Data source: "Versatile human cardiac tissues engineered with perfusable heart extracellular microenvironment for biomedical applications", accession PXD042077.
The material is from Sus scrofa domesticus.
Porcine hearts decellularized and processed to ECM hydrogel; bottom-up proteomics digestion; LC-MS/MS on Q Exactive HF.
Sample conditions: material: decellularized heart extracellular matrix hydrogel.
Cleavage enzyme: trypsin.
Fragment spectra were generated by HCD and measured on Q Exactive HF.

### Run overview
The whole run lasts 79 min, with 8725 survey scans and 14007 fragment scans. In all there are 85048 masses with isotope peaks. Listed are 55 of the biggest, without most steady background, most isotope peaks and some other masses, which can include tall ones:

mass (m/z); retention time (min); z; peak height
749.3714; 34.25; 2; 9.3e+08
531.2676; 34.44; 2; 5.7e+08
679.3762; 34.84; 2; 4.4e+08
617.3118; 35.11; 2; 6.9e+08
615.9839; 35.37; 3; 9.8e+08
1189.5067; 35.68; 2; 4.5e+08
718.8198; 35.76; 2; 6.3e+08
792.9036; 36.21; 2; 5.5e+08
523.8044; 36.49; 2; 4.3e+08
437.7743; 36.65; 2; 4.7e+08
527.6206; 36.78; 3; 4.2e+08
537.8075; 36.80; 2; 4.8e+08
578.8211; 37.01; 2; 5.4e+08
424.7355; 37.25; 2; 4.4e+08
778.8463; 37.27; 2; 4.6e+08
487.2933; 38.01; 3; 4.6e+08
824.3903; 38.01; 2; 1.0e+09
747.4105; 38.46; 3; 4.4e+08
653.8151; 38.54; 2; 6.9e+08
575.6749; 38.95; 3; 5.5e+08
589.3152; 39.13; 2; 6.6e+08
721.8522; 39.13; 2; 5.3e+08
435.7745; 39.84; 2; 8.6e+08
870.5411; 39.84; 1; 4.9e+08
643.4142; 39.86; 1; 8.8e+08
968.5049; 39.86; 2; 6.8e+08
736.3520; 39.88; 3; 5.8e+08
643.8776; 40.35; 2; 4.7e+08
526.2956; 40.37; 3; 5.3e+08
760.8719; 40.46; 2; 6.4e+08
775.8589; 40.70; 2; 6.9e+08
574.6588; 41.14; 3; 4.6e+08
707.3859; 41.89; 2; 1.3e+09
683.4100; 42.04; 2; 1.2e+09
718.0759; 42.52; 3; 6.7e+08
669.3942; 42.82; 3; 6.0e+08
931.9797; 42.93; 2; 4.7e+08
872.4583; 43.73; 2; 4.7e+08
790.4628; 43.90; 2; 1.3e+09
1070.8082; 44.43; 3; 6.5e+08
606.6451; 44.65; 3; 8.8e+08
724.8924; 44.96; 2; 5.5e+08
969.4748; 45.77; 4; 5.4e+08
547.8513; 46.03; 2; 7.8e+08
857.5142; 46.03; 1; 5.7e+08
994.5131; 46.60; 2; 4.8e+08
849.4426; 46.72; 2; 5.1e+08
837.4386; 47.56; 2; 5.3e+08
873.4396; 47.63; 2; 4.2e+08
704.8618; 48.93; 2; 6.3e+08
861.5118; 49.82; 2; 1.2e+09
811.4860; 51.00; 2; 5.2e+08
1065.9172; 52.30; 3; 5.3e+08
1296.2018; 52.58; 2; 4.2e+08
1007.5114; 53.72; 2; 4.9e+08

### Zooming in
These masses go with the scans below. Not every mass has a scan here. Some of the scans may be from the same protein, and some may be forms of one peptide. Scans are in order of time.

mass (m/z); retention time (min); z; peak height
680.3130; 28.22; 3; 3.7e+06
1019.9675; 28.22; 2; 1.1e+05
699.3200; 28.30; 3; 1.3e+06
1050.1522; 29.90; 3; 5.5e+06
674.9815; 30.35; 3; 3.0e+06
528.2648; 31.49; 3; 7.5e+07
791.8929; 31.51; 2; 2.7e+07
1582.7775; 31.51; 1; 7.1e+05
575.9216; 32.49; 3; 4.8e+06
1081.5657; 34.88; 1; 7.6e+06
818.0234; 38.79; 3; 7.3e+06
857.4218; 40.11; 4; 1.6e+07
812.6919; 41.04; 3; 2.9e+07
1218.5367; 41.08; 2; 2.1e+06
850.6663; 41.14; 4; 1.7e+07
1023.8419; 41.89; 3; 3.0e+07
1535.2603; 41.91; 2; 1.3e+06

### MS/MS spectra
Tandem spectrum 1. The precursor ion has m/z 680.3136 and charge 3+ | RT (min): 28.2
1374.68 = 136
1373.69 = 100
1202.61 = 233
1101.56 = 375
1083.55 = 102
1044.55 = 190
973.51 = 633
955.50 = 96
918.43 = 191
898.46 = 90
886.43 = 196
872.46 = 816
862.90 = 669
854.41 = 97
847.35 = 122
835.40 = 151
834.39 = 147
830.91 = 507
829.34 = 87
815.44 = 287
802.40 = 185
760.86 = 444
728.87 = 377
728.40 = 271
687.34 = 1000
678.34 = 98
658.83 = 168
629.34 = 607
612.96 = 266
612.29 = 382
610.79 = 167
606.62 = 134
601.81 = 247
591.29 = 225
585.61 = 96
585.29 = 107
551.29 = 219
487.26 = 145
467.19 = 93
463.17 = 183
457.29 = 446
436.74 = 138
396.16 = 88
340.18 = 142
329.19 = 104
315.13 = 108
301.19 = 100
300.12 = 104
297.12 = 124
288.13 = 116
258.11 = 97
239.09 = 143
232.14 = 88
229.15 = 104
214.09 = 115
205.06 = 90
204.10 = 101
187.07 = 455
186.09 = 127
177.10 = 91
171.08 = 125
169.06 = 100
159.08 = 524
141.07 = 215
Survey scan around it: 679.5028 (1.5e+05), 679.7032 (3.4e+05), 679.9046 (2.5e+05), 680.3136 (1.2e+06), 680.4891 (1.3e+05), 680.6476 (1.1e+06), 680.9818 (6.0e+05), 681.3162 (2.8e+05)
Match: GEQGFM[Oxidation]GNTGATGSVGDRGPK
Confidence: confident, 99%
Peak identities: a2 at 159.08, b2-H2O at 169.06, QG internal at 186.09, b2 at 187.07, M[Oxidation]G internal at 205.06, y4++ at 229.15, EQ internal at 258.11, b3-H2O at 297.12, y3 at 301.19, b3 at 315.13, y9++ at 436.74, y4 at 457.29, y10++ at 487.26, y12++ at 551.29, y13++ at 601.81, y6 at 629.34, y14++ at 658.83, y15-H2O++ at 678.34, y15++ at 687.34, y7 at 728.40, y16-CH4SO++ at 728.87, y16++ at 760.86, y17-CH4SO++ at 802.40, y8 at 815.44, y18-CH4SO++ at 830.91, y17++ at 834.39, y18++ at 862.90, y9 at 872.46, y19-NH3++ at 918.43, y10-H2O at 955.50, y10 at 973.51, y11 at 1044.55, y12-H2O at 1083.55, y12 at 1101.56, y13 at 1202.61, y15 at 1373.69

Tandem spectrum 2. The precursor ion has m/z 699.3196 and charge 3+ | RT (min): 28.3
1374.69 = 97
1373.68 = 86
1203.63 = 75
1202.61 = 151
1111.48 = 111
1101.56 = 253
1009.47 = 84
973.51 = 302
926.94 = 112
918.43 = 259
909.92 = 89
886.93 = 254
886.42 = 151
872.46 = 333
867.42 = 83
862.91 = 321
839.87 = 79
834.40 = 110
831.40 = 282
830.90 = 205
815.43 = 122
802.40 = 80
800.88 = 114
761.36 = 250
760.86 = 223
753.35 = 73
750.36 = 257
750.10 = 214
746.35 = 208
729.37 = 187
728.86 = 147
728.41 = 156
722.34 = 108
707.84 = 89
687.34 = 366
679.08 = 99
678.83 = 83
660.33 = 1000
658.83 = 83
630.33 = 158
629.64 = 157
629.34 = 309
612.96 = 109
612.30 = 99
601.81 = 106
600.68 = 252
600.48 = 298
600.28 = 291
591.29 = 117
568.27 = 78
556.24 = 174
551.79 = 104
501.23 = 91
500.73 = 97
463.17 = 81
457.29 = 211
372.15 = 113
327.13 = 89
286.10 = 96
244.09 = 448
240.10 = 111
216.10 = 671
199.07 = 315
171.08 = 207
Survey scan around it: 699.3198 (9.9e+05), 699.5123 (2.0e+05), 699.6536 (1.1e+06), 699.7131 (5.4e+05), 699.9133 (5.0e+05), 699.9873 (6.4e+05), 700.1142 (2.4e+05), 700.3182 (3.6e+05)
Relative to scan 1, the neutral mass is about 57.02 Da heavier. The peaks in common include that scan's y13, y13++, y14++, y15, y15++, y16++, y17++ and y18++. Shifted by that mass: that scan's b2 to 244.09, b3 to 372.15.
Match: [Carbamidomethyl]-GEQGFM[Oxidation]GNTGATGSVGDRGPK
Confidence: leaning, 65%
Other possibilities: GE[Carbamidomethyl]QGFM[Oxidation]GNTGATGSVGDRGPK [doubtful, 5%]
Too few site-determining ions to place the modification firmly.
Peak identities for the first candidate: a2 at 216.10, b2 at 244.09, b3 at 372.15, y4 at 457.29, y13++ at 601.81, y6 at 629.34, y14++ at 658.83, y15-NH3++ at 678.83, y15++ at 687.34, y7 at 728.41, y16-CH4SO++ at 728.86, y16-CH4SO++ isotope at 729.37, y16++ at 760.86, y16++ isotope at 761.36, y8 at 815.43, y18-CH4SO++ at 830.90, y18-CH4SO++ isotope at 831.40, y17++ at 834.40, y18++ at 862.91, y9 at 872.46, y19-NH3++ at 918.43, y19++ at 926.94, y10 at 973.51, y12 at 1101.56, y13 at 1202.61, y15 at 1373.68, y15 isotope at 1374.69

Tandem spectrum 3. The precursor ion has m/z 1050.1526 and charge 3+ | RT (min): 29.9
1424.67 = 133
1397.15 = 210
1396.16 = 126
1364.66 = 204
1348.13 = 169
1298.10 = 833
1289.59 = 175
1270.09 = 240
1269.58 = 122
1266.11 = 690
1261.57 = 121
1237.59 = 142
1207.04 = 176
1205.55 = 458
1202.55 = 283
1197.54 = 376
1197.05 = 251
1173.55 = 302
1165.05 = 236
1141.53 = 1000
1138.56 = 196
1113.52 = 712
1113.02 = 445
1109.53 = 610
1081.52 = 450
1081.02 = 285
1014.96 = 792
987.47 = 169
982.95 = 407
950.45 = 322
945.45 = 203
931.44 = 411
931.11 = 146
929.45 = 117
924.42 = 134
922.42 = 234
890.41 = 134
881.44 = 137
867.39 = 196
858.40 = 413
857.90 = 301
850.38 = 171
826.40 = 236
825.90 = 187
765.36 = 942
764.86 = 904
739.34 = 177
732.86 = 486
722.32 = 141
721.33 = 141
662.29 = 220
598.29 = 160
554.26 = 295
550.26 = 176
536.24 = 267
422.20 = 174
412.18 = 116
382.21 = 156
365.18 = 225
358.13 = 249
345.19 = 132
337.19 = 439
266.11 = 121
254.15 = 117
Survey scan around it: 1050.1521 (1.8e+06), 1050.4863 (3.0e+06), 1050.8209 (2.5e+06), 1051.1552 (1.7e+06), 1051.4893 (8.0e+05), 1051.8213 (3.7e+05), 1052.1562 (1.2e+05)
Match: GDQGPVGQQGPVGQEGEP[Oxidation]GRP[Oxidation]GSP[Oxidation]GLP[Oxidation]GM[Oxidation]P[Oxidation]GR
Confidence: tentative, 40%
Peak identities: GPV internal at 254.15, y3 at 345.19, b4 at 358.13, QGPV internal at 382.21, b6-H2O at 536.24, b6 at 554.26, y6-CH4SO at 598.29, y6 at 662.29, b8-H2O at 721.33, b8-NH3 at 722.32, y15-CH4SO++ at 732.86, b8 at 739.34, y15++ at 764.86, y15++ isotope at 765.36, y17-CH4SO++ at 825.90, y17-CH4SO++ isotope at 826.40, b9-NH3 at 850.38, y17++ at 857.90, y17++ isotope at 858.40, b9 at 867.39, y18-CH4SO++ at 890.41, y18++ at 922.42, b10 at 924.42, y9 at 945.45, y20-CH4SO++ at 982.95, y20++ at 1014.96, y22-CH4SO++ at 1081.02, y22-CH4SO++ isotope at 1081.52, y23-CH4SO++ at 1109.53, y22++ at 1113.02, y22++ isotope at 1113.52, y12-CH4SO at 1138.56, y23++ at 1141.53, y24-CH4SO++ at 1173.55, y24-NH3++ at 1197.05, y12 at 1202.55, y24++ at 1205.55, y25-CH4SO++ at 1237.59, y25++ at 1269.58, y25++ isotope at 1270.09, y26-NH3++ at 1289.59, y26++ at 1298.10, y28++ at 1396.16, y29++ at 1424.67

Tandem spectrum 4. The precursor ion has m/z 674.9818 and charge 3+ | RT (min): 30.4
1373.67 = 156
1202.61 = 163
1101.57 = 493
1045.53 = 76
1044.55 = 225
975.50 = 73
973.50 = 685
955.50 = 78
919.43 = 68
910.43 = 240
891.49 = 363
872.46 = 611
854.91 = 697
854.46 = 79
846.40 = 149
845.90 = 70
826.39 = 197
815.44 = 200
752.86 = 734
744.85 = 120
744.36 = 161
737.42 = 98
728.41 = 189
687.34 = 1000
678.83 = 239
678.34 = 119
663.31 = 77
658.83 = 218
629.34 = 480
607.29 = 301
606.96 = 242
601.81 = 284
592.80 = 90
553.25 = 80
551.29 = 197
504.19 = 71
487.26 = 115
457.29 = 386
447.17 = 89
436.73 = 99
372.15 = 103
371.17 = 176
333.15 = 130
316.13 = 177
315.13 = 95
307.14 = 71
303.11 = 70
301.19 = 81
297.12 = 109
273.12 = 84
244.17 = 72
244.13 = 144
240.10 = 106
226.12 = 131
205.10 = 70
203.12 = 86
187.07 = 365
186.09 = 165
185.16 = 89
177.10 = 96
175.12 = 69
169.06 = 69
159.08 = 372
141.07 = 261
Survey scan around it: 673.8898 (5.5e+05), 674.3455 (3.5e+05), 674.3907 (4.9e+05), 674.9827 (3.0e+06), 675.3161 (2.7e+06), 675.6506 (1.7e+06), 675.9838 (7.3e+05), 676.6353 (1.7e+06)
Compared with scan 1, the neutral mass is about 16.00 Da lighter. Recurring here: scan 1's y11, y12, y12++, y13, y13++, y14++, y15 and y15++. Moved by the same mass, divided by the ion's charge: that scan's y16++ to 752.86, y17++ to 826.39, y18++ to 854.91.
Match: GEQGFMGNTGATGSVGDRGPK
Confidence: confident, 99%
Peak identities: a2 at 159.08, b2-H2O at 169.06, GF-CO internal at 177.10, QG internal at 186.09, b2 at 187.07, GF internal at 205.10, GSV-H2O internal at 226.12, GSV internal at 244.13, y2 at 244.17, GNT internal at 273.12, b3-H2O at 297.12, y3 at 301.19, MGN internal at 303.11, b3 at 315.13, QGF internal at 333.15, b4 at 372.15, y9++ at 436.73, y4 at 457.29, y10++ at 487.26, y12++ at 551.29, y13-H2O++ at 592.80, y13++ at 601.81, y6 at 629.34, y14++ at 658.83, y15-H2O++ at 678.34, y15-NH3++ at 678.83, y15++ at 687.34, y7 at 728.41, y16-NH3++ at 744.36, y16++ at 752.86, y8 at 815.44, y17++ at 826.39, y18-H2O++ at 845.90, y18-NH3++ at 846.40, y9-H2O at 854.46, y18++ at 854.91, y9 at 872.46, y19-NH3++ at 910.43, y10-H2O at 955.50, y10 at 973.50, y11 at 1044.55, y12 at 1101.57, y13 at 1202.61, y15 at 1373.67

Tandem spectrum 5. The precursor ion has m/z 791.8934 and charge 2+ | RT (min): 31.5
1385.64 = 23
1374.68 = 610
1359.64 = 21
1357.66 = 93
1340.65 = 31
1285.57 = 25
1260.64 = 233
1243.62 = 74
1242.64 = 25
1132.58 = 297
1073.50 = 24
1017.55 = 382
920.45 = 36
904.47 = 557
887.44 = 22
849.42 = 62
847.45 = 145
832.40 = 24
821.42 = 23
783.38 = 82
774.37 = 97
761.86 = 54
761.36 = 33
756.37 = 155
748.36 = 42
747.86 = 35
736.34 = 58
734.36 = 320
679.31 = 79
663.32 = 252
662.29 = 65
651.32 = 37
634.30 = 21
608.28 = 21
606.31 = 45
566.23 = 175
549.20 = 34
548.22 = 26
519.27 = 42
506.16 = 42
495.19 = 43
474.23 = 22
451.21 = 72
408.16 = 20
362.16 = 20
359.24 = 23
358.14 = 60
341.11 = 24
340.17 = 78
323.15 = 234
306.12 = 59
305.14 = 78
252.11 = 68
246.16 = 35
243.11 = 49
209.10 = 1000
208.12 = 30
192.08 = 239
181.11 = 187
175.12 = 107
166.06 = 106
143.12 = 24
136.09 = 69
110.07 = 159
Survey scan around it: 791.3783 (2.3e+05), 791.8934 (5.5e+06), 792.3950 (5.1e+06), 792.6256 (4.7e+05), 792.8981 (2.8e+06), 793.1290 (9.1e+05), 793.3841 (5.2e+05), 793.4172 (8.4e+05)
Match: AHNQDLGLAGSC[Carbamidomethyl]LAR
Confidence: confident, 99%
Peak identities: imm(H) at 110.07, y1 at 175.12, a2 at 181.11, b2 at 209.10, NQ internal at 243.11, y2 at 246.16, HN internal at 252.11, b3-H2O at 305.14, b3-NH3 at 306.12, b3 at 323.15, NQD internal at 358.14, y3 at 359.24, b4 at 451.21, HNQD internal at 495.19, y4 at 519.27, b5-H2O at 548.22, b5-NH3 at 549.20, b5 at 566.23, y5 at 606.31, a6 at 651.32, b6-NH3 at 662.29, y6 at 663.32, b6 at 679.31, y7 at 734.36, b7 at 736.34, y14-NH3++ at 747.86, y14-NH3++ isotope at 748.36, y14++ at 756.37, parent-NH3++ at 783.38, b8-NH3 at 832.40, y8 at 847.45, b8 at 849.42, y9-NH3 at 887.44, y9 at 904.47, b9 at 920.45, y10 at 1017.55, y11 at 1132.58, y12-NH3 at 1243.62, y12 at 1260.64, y13-NH3 at 1357.66, y13 at 1374.68

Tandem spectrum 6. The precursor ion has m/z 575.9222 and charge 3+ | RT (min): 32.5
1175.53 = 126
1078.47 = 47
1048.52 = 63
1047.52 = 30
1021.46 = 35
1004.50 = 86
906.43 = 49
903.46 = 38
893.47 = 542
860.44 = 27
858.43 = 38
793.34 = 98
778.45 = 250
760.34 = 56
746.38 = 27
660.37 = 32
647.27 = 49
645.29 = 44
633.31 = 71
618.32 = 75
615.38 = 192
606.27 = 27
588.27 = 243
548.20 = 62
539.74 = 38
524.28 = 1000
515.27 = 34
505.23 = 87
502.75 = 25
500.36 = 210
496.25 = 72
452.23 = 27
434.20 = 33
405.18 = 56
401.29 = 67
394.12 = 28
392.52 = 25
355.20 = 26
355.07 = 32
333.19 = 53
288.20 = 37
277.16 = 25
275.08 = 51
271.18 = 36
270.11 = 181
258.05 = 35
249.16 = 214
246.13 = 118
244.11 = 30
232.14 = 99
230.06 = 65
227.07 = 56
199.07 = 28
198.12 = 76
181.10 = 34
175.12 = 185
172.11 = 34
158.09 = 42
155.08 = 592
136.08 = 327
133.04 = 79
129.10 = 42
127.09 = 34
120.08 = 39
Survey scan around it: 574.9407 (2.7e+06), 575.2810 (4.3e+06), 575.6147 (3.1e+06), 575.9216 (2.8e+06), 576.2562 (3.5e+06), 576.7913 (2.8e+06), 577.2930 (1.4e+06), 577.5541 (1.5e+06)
Match: LYC[Carbamidomethyl]NPGDIC[Carbamidomethyl]HYASR
Confidence: confident, 99%
Peak identities: imm(C(cam)) at 133.04, imm(Y) at 136.08, y1-NH3 at 158.09, y1 at 175.12, a2 at 249.16, PGD internal at 270.11, b2 at 277.16, y3 at 333.19, y4 at 496.25, y9++ at 539.74, y10++ at 588.27, y5 at 633.31, y11++ at 645.29, y6 at 793.34, y7 at 906.43, y8 at 1021.46, y9 at 1078.47, y10 at 1175.53

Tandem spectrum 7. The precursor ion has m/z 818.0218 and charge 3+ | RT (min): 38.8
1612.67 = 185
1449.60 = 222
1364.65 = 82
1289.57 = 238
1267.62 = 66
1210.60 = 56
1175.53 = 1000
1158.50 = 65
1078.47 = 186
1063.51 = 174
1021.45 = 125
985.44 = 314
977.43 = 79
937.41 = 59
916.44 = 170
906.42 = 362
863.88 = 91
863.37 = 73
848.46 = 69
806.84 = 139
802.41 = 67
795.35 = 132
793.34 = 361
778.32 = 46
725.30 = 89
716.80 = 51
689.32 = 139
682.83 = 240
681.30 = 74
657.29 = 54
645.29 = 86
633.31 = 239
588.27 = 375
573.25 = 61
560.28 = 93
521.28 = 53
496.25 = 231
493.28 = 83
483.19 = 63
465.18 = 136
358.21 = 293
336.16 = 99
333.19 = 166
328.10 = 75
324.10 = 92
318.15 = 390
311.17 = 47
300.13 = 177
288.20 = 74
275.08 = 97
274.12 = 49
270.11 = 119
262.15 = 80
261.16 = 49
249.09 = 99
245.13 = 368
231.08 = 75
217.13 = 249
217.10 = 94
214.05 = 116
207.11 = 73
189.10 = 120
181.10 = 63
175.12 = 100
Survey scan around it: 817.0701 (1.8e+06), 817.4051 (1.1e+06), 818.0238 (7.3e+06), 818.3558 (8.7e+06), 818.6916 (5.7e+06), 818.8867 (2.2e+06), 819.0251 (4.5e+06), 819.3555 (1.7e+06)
Compared with scan 6, this peptide measures about 726.30 Da heavier. The peaks in common include scan 6's y5, y6, y7, y8, y9, y10, y10++ and y11++.
Match: FSTM[Oxidation]PFLYC[Carbamidomethyl]NPGDIC[Carbamidomethyl]HYASR
Confidence: confident, 99%
Peak identities: y1 at 175.12, a2 at 207.11, b2-H2O at 217.10, PF-CO internal at 217.13, TM[Oxidation]-H2O internal at 231.08, PF internal at 245.13, TM[Oxidation] internal at 249.09, FL internal at 261.16, y2 at 262.15, PGD internal at 270.11, C[Carbamidomethyl]N internal at 275.08, b3-H2O at 318.15, YC[Carbamidomethyl] internal at 324.10, y3 at 333.19, b3 at 336.16, PFL internal at 358.21, b4-H2O at 465.18, b4 at 483.19, y4 at 496.25, y10++ at 588.27, y5 at 633.31, y11++ at 645.29, y12-NH3++ at 716.80, y12++ at 725.30, y6 at 793.34, PFLYC[Carbamidomethyl]N internal at 795.35, y13++ at 806.84, y14++ at 863.37, y14++ isotope at 863.88, y7 at 906.42, y16++ at 985.44, y8 at 1021.45, y9 at 1078.47, y10-NH3 at 1158.50, y10 at 1175.53, y11 at 1289.57, y12 at 1449.60, y13 at 1612.67

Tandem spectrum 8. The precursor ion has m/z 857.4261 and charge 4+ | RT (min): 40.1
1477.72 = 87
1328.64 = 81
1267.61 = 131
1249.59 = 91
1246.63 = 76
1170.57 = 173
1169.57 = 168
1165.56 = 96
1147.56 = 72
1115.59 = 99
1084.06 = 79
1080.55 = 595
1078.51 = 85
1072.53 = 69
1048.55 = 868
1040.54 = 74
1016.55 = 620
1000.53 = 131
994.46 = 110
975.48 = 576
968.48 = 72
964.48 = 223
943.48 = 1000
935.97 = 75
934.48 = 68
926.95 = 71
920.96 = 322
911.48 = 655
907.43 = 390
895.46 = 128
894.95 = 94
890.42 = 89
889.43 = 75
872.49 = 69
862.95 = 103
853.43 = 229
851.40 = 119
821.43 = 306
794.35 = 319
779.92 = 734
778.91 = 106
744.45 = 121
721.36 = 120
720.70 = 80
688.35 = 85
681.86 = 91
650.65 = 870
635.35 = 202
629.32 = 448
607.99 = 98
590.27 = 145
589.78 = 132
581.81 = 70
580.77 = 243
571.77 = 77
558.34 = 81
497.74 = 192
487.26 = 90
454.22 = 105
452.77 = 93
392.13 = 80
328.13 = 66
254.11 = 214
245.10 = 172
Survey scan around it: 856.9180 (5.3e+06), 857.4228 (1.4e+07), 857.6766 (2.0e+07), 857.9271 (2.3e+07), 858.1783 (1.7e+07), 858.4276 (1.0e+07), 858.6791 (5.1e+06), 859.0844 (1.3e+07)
Match: NDKSYWLSTTAPLPM[Oxidation]M[Oxidation]PVAEEEIRPYISR
Confidence: fairly confident, 90%
Peak identities: PM[Oxidation] internal at 245.10, PM[Oxidation]M[Oxidation] internal at 392.13, y7++ at 452.77, b7++ at 454.22, b8++ at 497.74, y9++ at 581.81, b10-H2O++ at 589.78, b10-NH3++ at 590.27, y5 at 635.35, y16+++ at 650.65, y11++ at 681.86, y17+++ at 688.35, y18+++ at 720.70, y13++ at 779.92, b6 at 794.35, y14-CH4SO++ at 821.43, y14++ at 853.43, b7-H2O at 889.43, b7-NH3 at 890.42, y15-CH4SO++ at 894.95, y15-CH4SO++ isotope at 895.46, b7 at 907.43, y15++ at 926.95, y16-CH4SO++ at 943.48, y16++ at 975.48, b8 at 994.46, y8-NH3 at 1016.55, y18-CH4SO++ at 1048.55, y18++ at 1080.55, b11-H2O at 1249.59, b11 at 1267.61, b13 at 1477.72

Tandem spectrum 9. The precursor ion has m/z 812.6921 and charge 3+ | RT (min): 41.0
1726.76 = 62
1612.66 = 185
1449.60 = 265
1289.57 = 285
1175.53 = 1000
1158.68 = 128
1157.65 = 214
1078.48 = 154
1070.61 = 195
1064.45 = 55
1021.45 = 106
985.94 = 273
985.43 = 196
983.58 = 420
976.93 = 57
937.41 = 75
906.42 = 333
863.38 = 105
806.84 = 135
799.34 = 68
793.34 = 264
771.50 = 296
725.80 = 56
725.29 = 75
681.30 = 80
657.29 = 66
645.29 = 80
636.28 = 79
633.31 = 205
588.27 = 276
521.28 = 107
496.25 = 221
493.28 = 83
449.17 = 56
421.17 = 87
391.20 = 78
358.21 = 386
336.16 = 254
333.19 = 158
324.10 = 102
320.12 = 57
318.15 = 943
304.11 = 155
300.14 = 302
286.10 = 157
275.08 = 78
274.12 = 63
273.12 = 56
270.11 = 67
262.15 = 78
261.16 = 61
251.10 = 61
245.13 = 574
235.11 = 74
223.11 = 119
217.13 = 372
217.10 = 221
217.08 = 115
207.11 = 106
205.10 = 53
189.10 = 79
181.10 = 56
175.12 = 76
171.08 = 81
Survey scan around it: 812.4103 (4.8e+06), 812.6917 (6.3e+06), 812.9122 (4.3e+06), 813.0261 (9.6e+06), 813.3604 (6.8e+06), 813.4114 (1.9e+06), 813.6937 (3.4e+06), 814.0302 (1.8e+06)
Compared with scan 7, the neutral mass is about 15.99 Da lighter. Shared peaks include that scan's y10, y10++, y11, y11++, y12, y13, y13++ and y14++.
Match: FSTMPFLYC[Carbamidomethyl]NPGDIC[Carbamidomethyl]HYASR
Confidence: confident, 99%
Peak identities: y1 at 175.12, a2 at 207.11, b2-H2O at 217.10, PF-CO internal at 217.13, b2 at 235.11, PF internal at 245.13, FL internal at 261.16, y2 at 262.15, PGD internal at 270.11, IC[Carbamidomethyl] internal at 274.12, C[Carbamidomethyl]N internal at 275.08, b3-H2O at 318.15, YC[Carbamidomethyl] internal at 324.10, y3 at 333.19, b3 at 336.16, PFL internal at 358.21, y4 at 496.25, PFLY internal at 521.28, y10++ at 588.27, y5 at 633.31, y11++ at 645.29, PFLYC[Carbamidomethyl] internal at 681.30, y6 at 793.34, y13++ at 806.84, y14++ at 863.38, y7 at 906.42, y16-NH3++ at 976.93, y8 at 1021.45, y9 at 1078.48, y10 at 1175.53, y11 at 1289.57, y12 at 1449.60, y13 at 1612.66

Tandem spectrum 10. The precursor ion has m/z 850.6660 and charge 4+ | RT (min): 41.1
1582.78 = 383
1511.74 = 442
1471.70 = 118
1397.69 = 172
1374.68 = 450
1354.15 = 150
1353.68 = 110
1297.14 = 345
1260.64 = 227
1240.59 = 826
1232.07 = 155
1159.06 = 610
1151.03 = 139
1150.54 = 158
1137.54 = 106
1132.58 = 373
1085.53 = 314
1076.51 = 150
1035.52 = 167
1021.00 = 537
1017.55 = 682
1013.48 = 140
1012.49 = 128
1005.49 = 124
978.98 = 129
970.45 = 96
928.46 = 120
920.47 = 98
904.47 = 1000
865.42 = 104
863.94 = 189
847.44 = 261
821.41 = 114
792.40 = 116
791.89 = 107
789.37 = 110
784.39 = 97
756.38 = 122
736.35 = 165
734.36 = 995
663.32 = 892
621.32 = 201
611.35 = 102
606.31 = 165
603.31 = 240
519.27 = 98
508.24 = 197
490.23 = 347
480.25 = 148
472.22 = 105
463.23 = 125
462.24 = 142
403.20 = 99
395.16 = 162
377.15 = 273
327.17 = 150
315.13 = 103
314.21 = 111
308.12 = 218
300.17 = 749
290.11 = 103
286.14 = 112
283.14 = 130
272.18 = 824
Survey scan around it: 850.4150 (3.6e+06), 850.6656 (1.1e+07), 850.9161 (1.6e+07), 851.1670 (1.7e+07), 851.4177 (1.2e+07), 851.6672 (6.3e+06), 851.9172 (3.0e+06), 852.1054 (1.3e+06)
Match: not identified

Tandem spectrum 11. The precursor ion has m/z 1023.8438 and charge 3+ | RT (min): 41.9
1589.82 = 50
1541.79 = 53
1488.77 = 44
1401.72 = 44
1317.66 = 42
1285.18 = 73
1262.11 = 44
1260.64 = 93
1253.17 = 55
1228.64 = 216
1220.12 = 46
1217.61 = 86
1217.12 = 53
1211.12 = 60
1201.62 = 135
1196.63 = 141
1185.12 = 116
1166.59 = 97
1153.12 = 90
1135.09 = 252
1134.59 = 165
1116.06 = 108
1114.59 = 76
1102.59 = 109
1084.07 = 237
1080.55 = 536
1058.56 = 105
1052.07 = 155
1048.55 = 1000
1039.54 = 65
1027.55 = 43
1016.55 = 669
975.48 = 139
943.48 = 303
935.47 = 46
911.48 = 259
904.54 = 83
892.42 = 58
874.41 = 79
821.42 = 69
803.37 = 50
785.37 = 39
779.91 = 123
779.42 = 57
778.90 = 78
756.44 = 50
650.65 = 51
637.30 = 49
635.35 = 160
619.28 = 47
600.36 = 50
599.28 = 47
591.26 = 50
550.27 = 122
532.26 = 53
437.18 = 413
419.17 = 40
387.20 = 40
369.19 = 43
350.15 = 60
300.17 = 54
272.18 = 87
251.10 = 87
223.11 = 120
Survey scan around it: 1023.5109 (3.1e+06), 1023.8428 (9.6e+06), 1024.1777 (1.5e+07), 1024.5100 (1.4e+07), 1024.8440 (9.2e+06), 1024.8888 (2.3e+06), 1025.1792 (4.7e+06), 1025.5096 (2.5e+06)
Relative to scan 8, the neutral mass is about 357.17 Da lighter. Shared peaks include that scan's y5, y13++, y16++ and y18++. Moved by the same mass: scan 8's b6 to 437.18 (b3 here), b7 to 550.27 (b4 here), b8 to 637.30 (b5 here).
Match: SYWLSTTAPLPM[Oxidation]M[Oxidation]PVAEEEIRPYISR
Confidence: fairly confident, 90%
Peak identities: a2 at 223.11, b2 at 251.10, WL-CO internal at 272.18, WL internal at 300.17, YW internal at 350.15, WLS-H2O internal at 369.19, WLS internal at 387.20, b3-H2O at 419.17, b3 at 437.18, b4-H2O at 532.26, b4 at 550.27, b5-H2O at 619.28, y5 at 635.35, b5 at 637.30, y13++ at 779.91, b8-H2O at 892.42, y7 at 904.54, y16-CH4SO++ at 943.48, y16++ at 975.48, y8-NH3 at 1016.55, y18-CH4SO++ at 1048.55, y18++ at 1080.55, y19-CH4SO++ at 1084.07, y19++ at 1116.06, y20-CH4SO++ at 1134.59, y20-CH4SO++ isotope at 1135.09, y20++ at 1166.59, y21-CH4SO++ at 1185.12, y21++ at 1217.12, b11 at 1217.61, y22-CH4SO++ at 1228.64, y22++ at 1260.64, y13-NH3 at 1541.79

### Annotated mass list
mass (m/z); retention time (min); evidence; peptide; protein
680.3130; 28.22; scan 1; GEQGFM[Oxidation]GNTGATGSVGDRGPK; COL4A2
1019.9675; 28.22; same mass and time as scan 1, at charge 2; GEQGFM[Oxidation]GNTGATGSVGDRGPK; COL4A2
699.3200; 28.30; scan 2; [Carbamidomethyl]-GEQGFM[Oxidation]GNTGATGSVGDRGPK (uncertain); COL4A2, if the peptide is right
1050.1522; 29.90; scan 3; GDQGPVGQQGPVGQEGEP[Oxidation]GRP[Oxidation]GSP[Oxidation]GLP[Oxidation]GM[Oxidation]P[Oxidation]GR (only a guess); COL4A2, if the peptide is right
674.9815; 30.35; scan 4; GEQGFMGNTGATGSVGDRGPK; COL4A2
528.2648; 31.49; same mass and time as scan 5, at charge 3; AHNQDLGLAGSC[Carbamidomethyl]LAR; COL4A2
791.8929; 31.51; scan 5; AHNQDLGLAGSC[Carbamidomethyl]LAR; COL4A2
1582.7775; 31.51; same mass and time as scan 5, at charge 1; AHNQDLGLAGSC[Carbamidomethyl]LAR; COL4A2
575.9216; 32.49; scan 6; LYC[Carbamidomethyl]NPGDIC[Carbamidomethyl]HYASR; COL4A2
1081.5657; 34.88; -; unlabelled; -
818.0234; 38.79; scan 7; FSTM[Oxidation]PFLYC[Carbamidomethyl]NPGDIC[Carbamidomethyl]HYASR; COL4A2
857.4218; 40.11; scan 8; NDKSYWLSTTAPLPM[Oxidation]M[Oxidation]PVAEEEIRPYISR; COL4A2
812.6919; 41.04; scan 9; FSTMPFLYC[Carbamidomethyl]NPGDIC[Carbamidomethyl]HYASR; COL4A2
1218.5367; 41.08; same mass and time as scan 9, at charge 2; FSTMPFLYC[Carbamidomethyl]NPGDIC[Carbamidomethyl]HYASR; COL4A2
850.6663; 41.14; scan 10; unlabelled; -
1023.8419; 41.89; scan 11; SYWLSTTAPLPM[Oxidation]M[Oxidation]PVAEEEIRPYISR; COL4A2
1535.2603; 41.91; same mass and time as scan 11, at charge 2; SYWLSTTAPLPM[Oxidation]M[Oxidation]PVAEEEIRPYISR; COL4A2

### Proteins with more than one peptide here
- Scans 1, 4, 5, 6, 7, 8, 9 and 11: 6 peptides of Collagen type IV alpha 2 chain (COL4A2, A0A8D1VPA3). These scans cover residues 1503-1523 and 1679-1742 of its 1865 residues. Scans 2 and 3 may belong here too.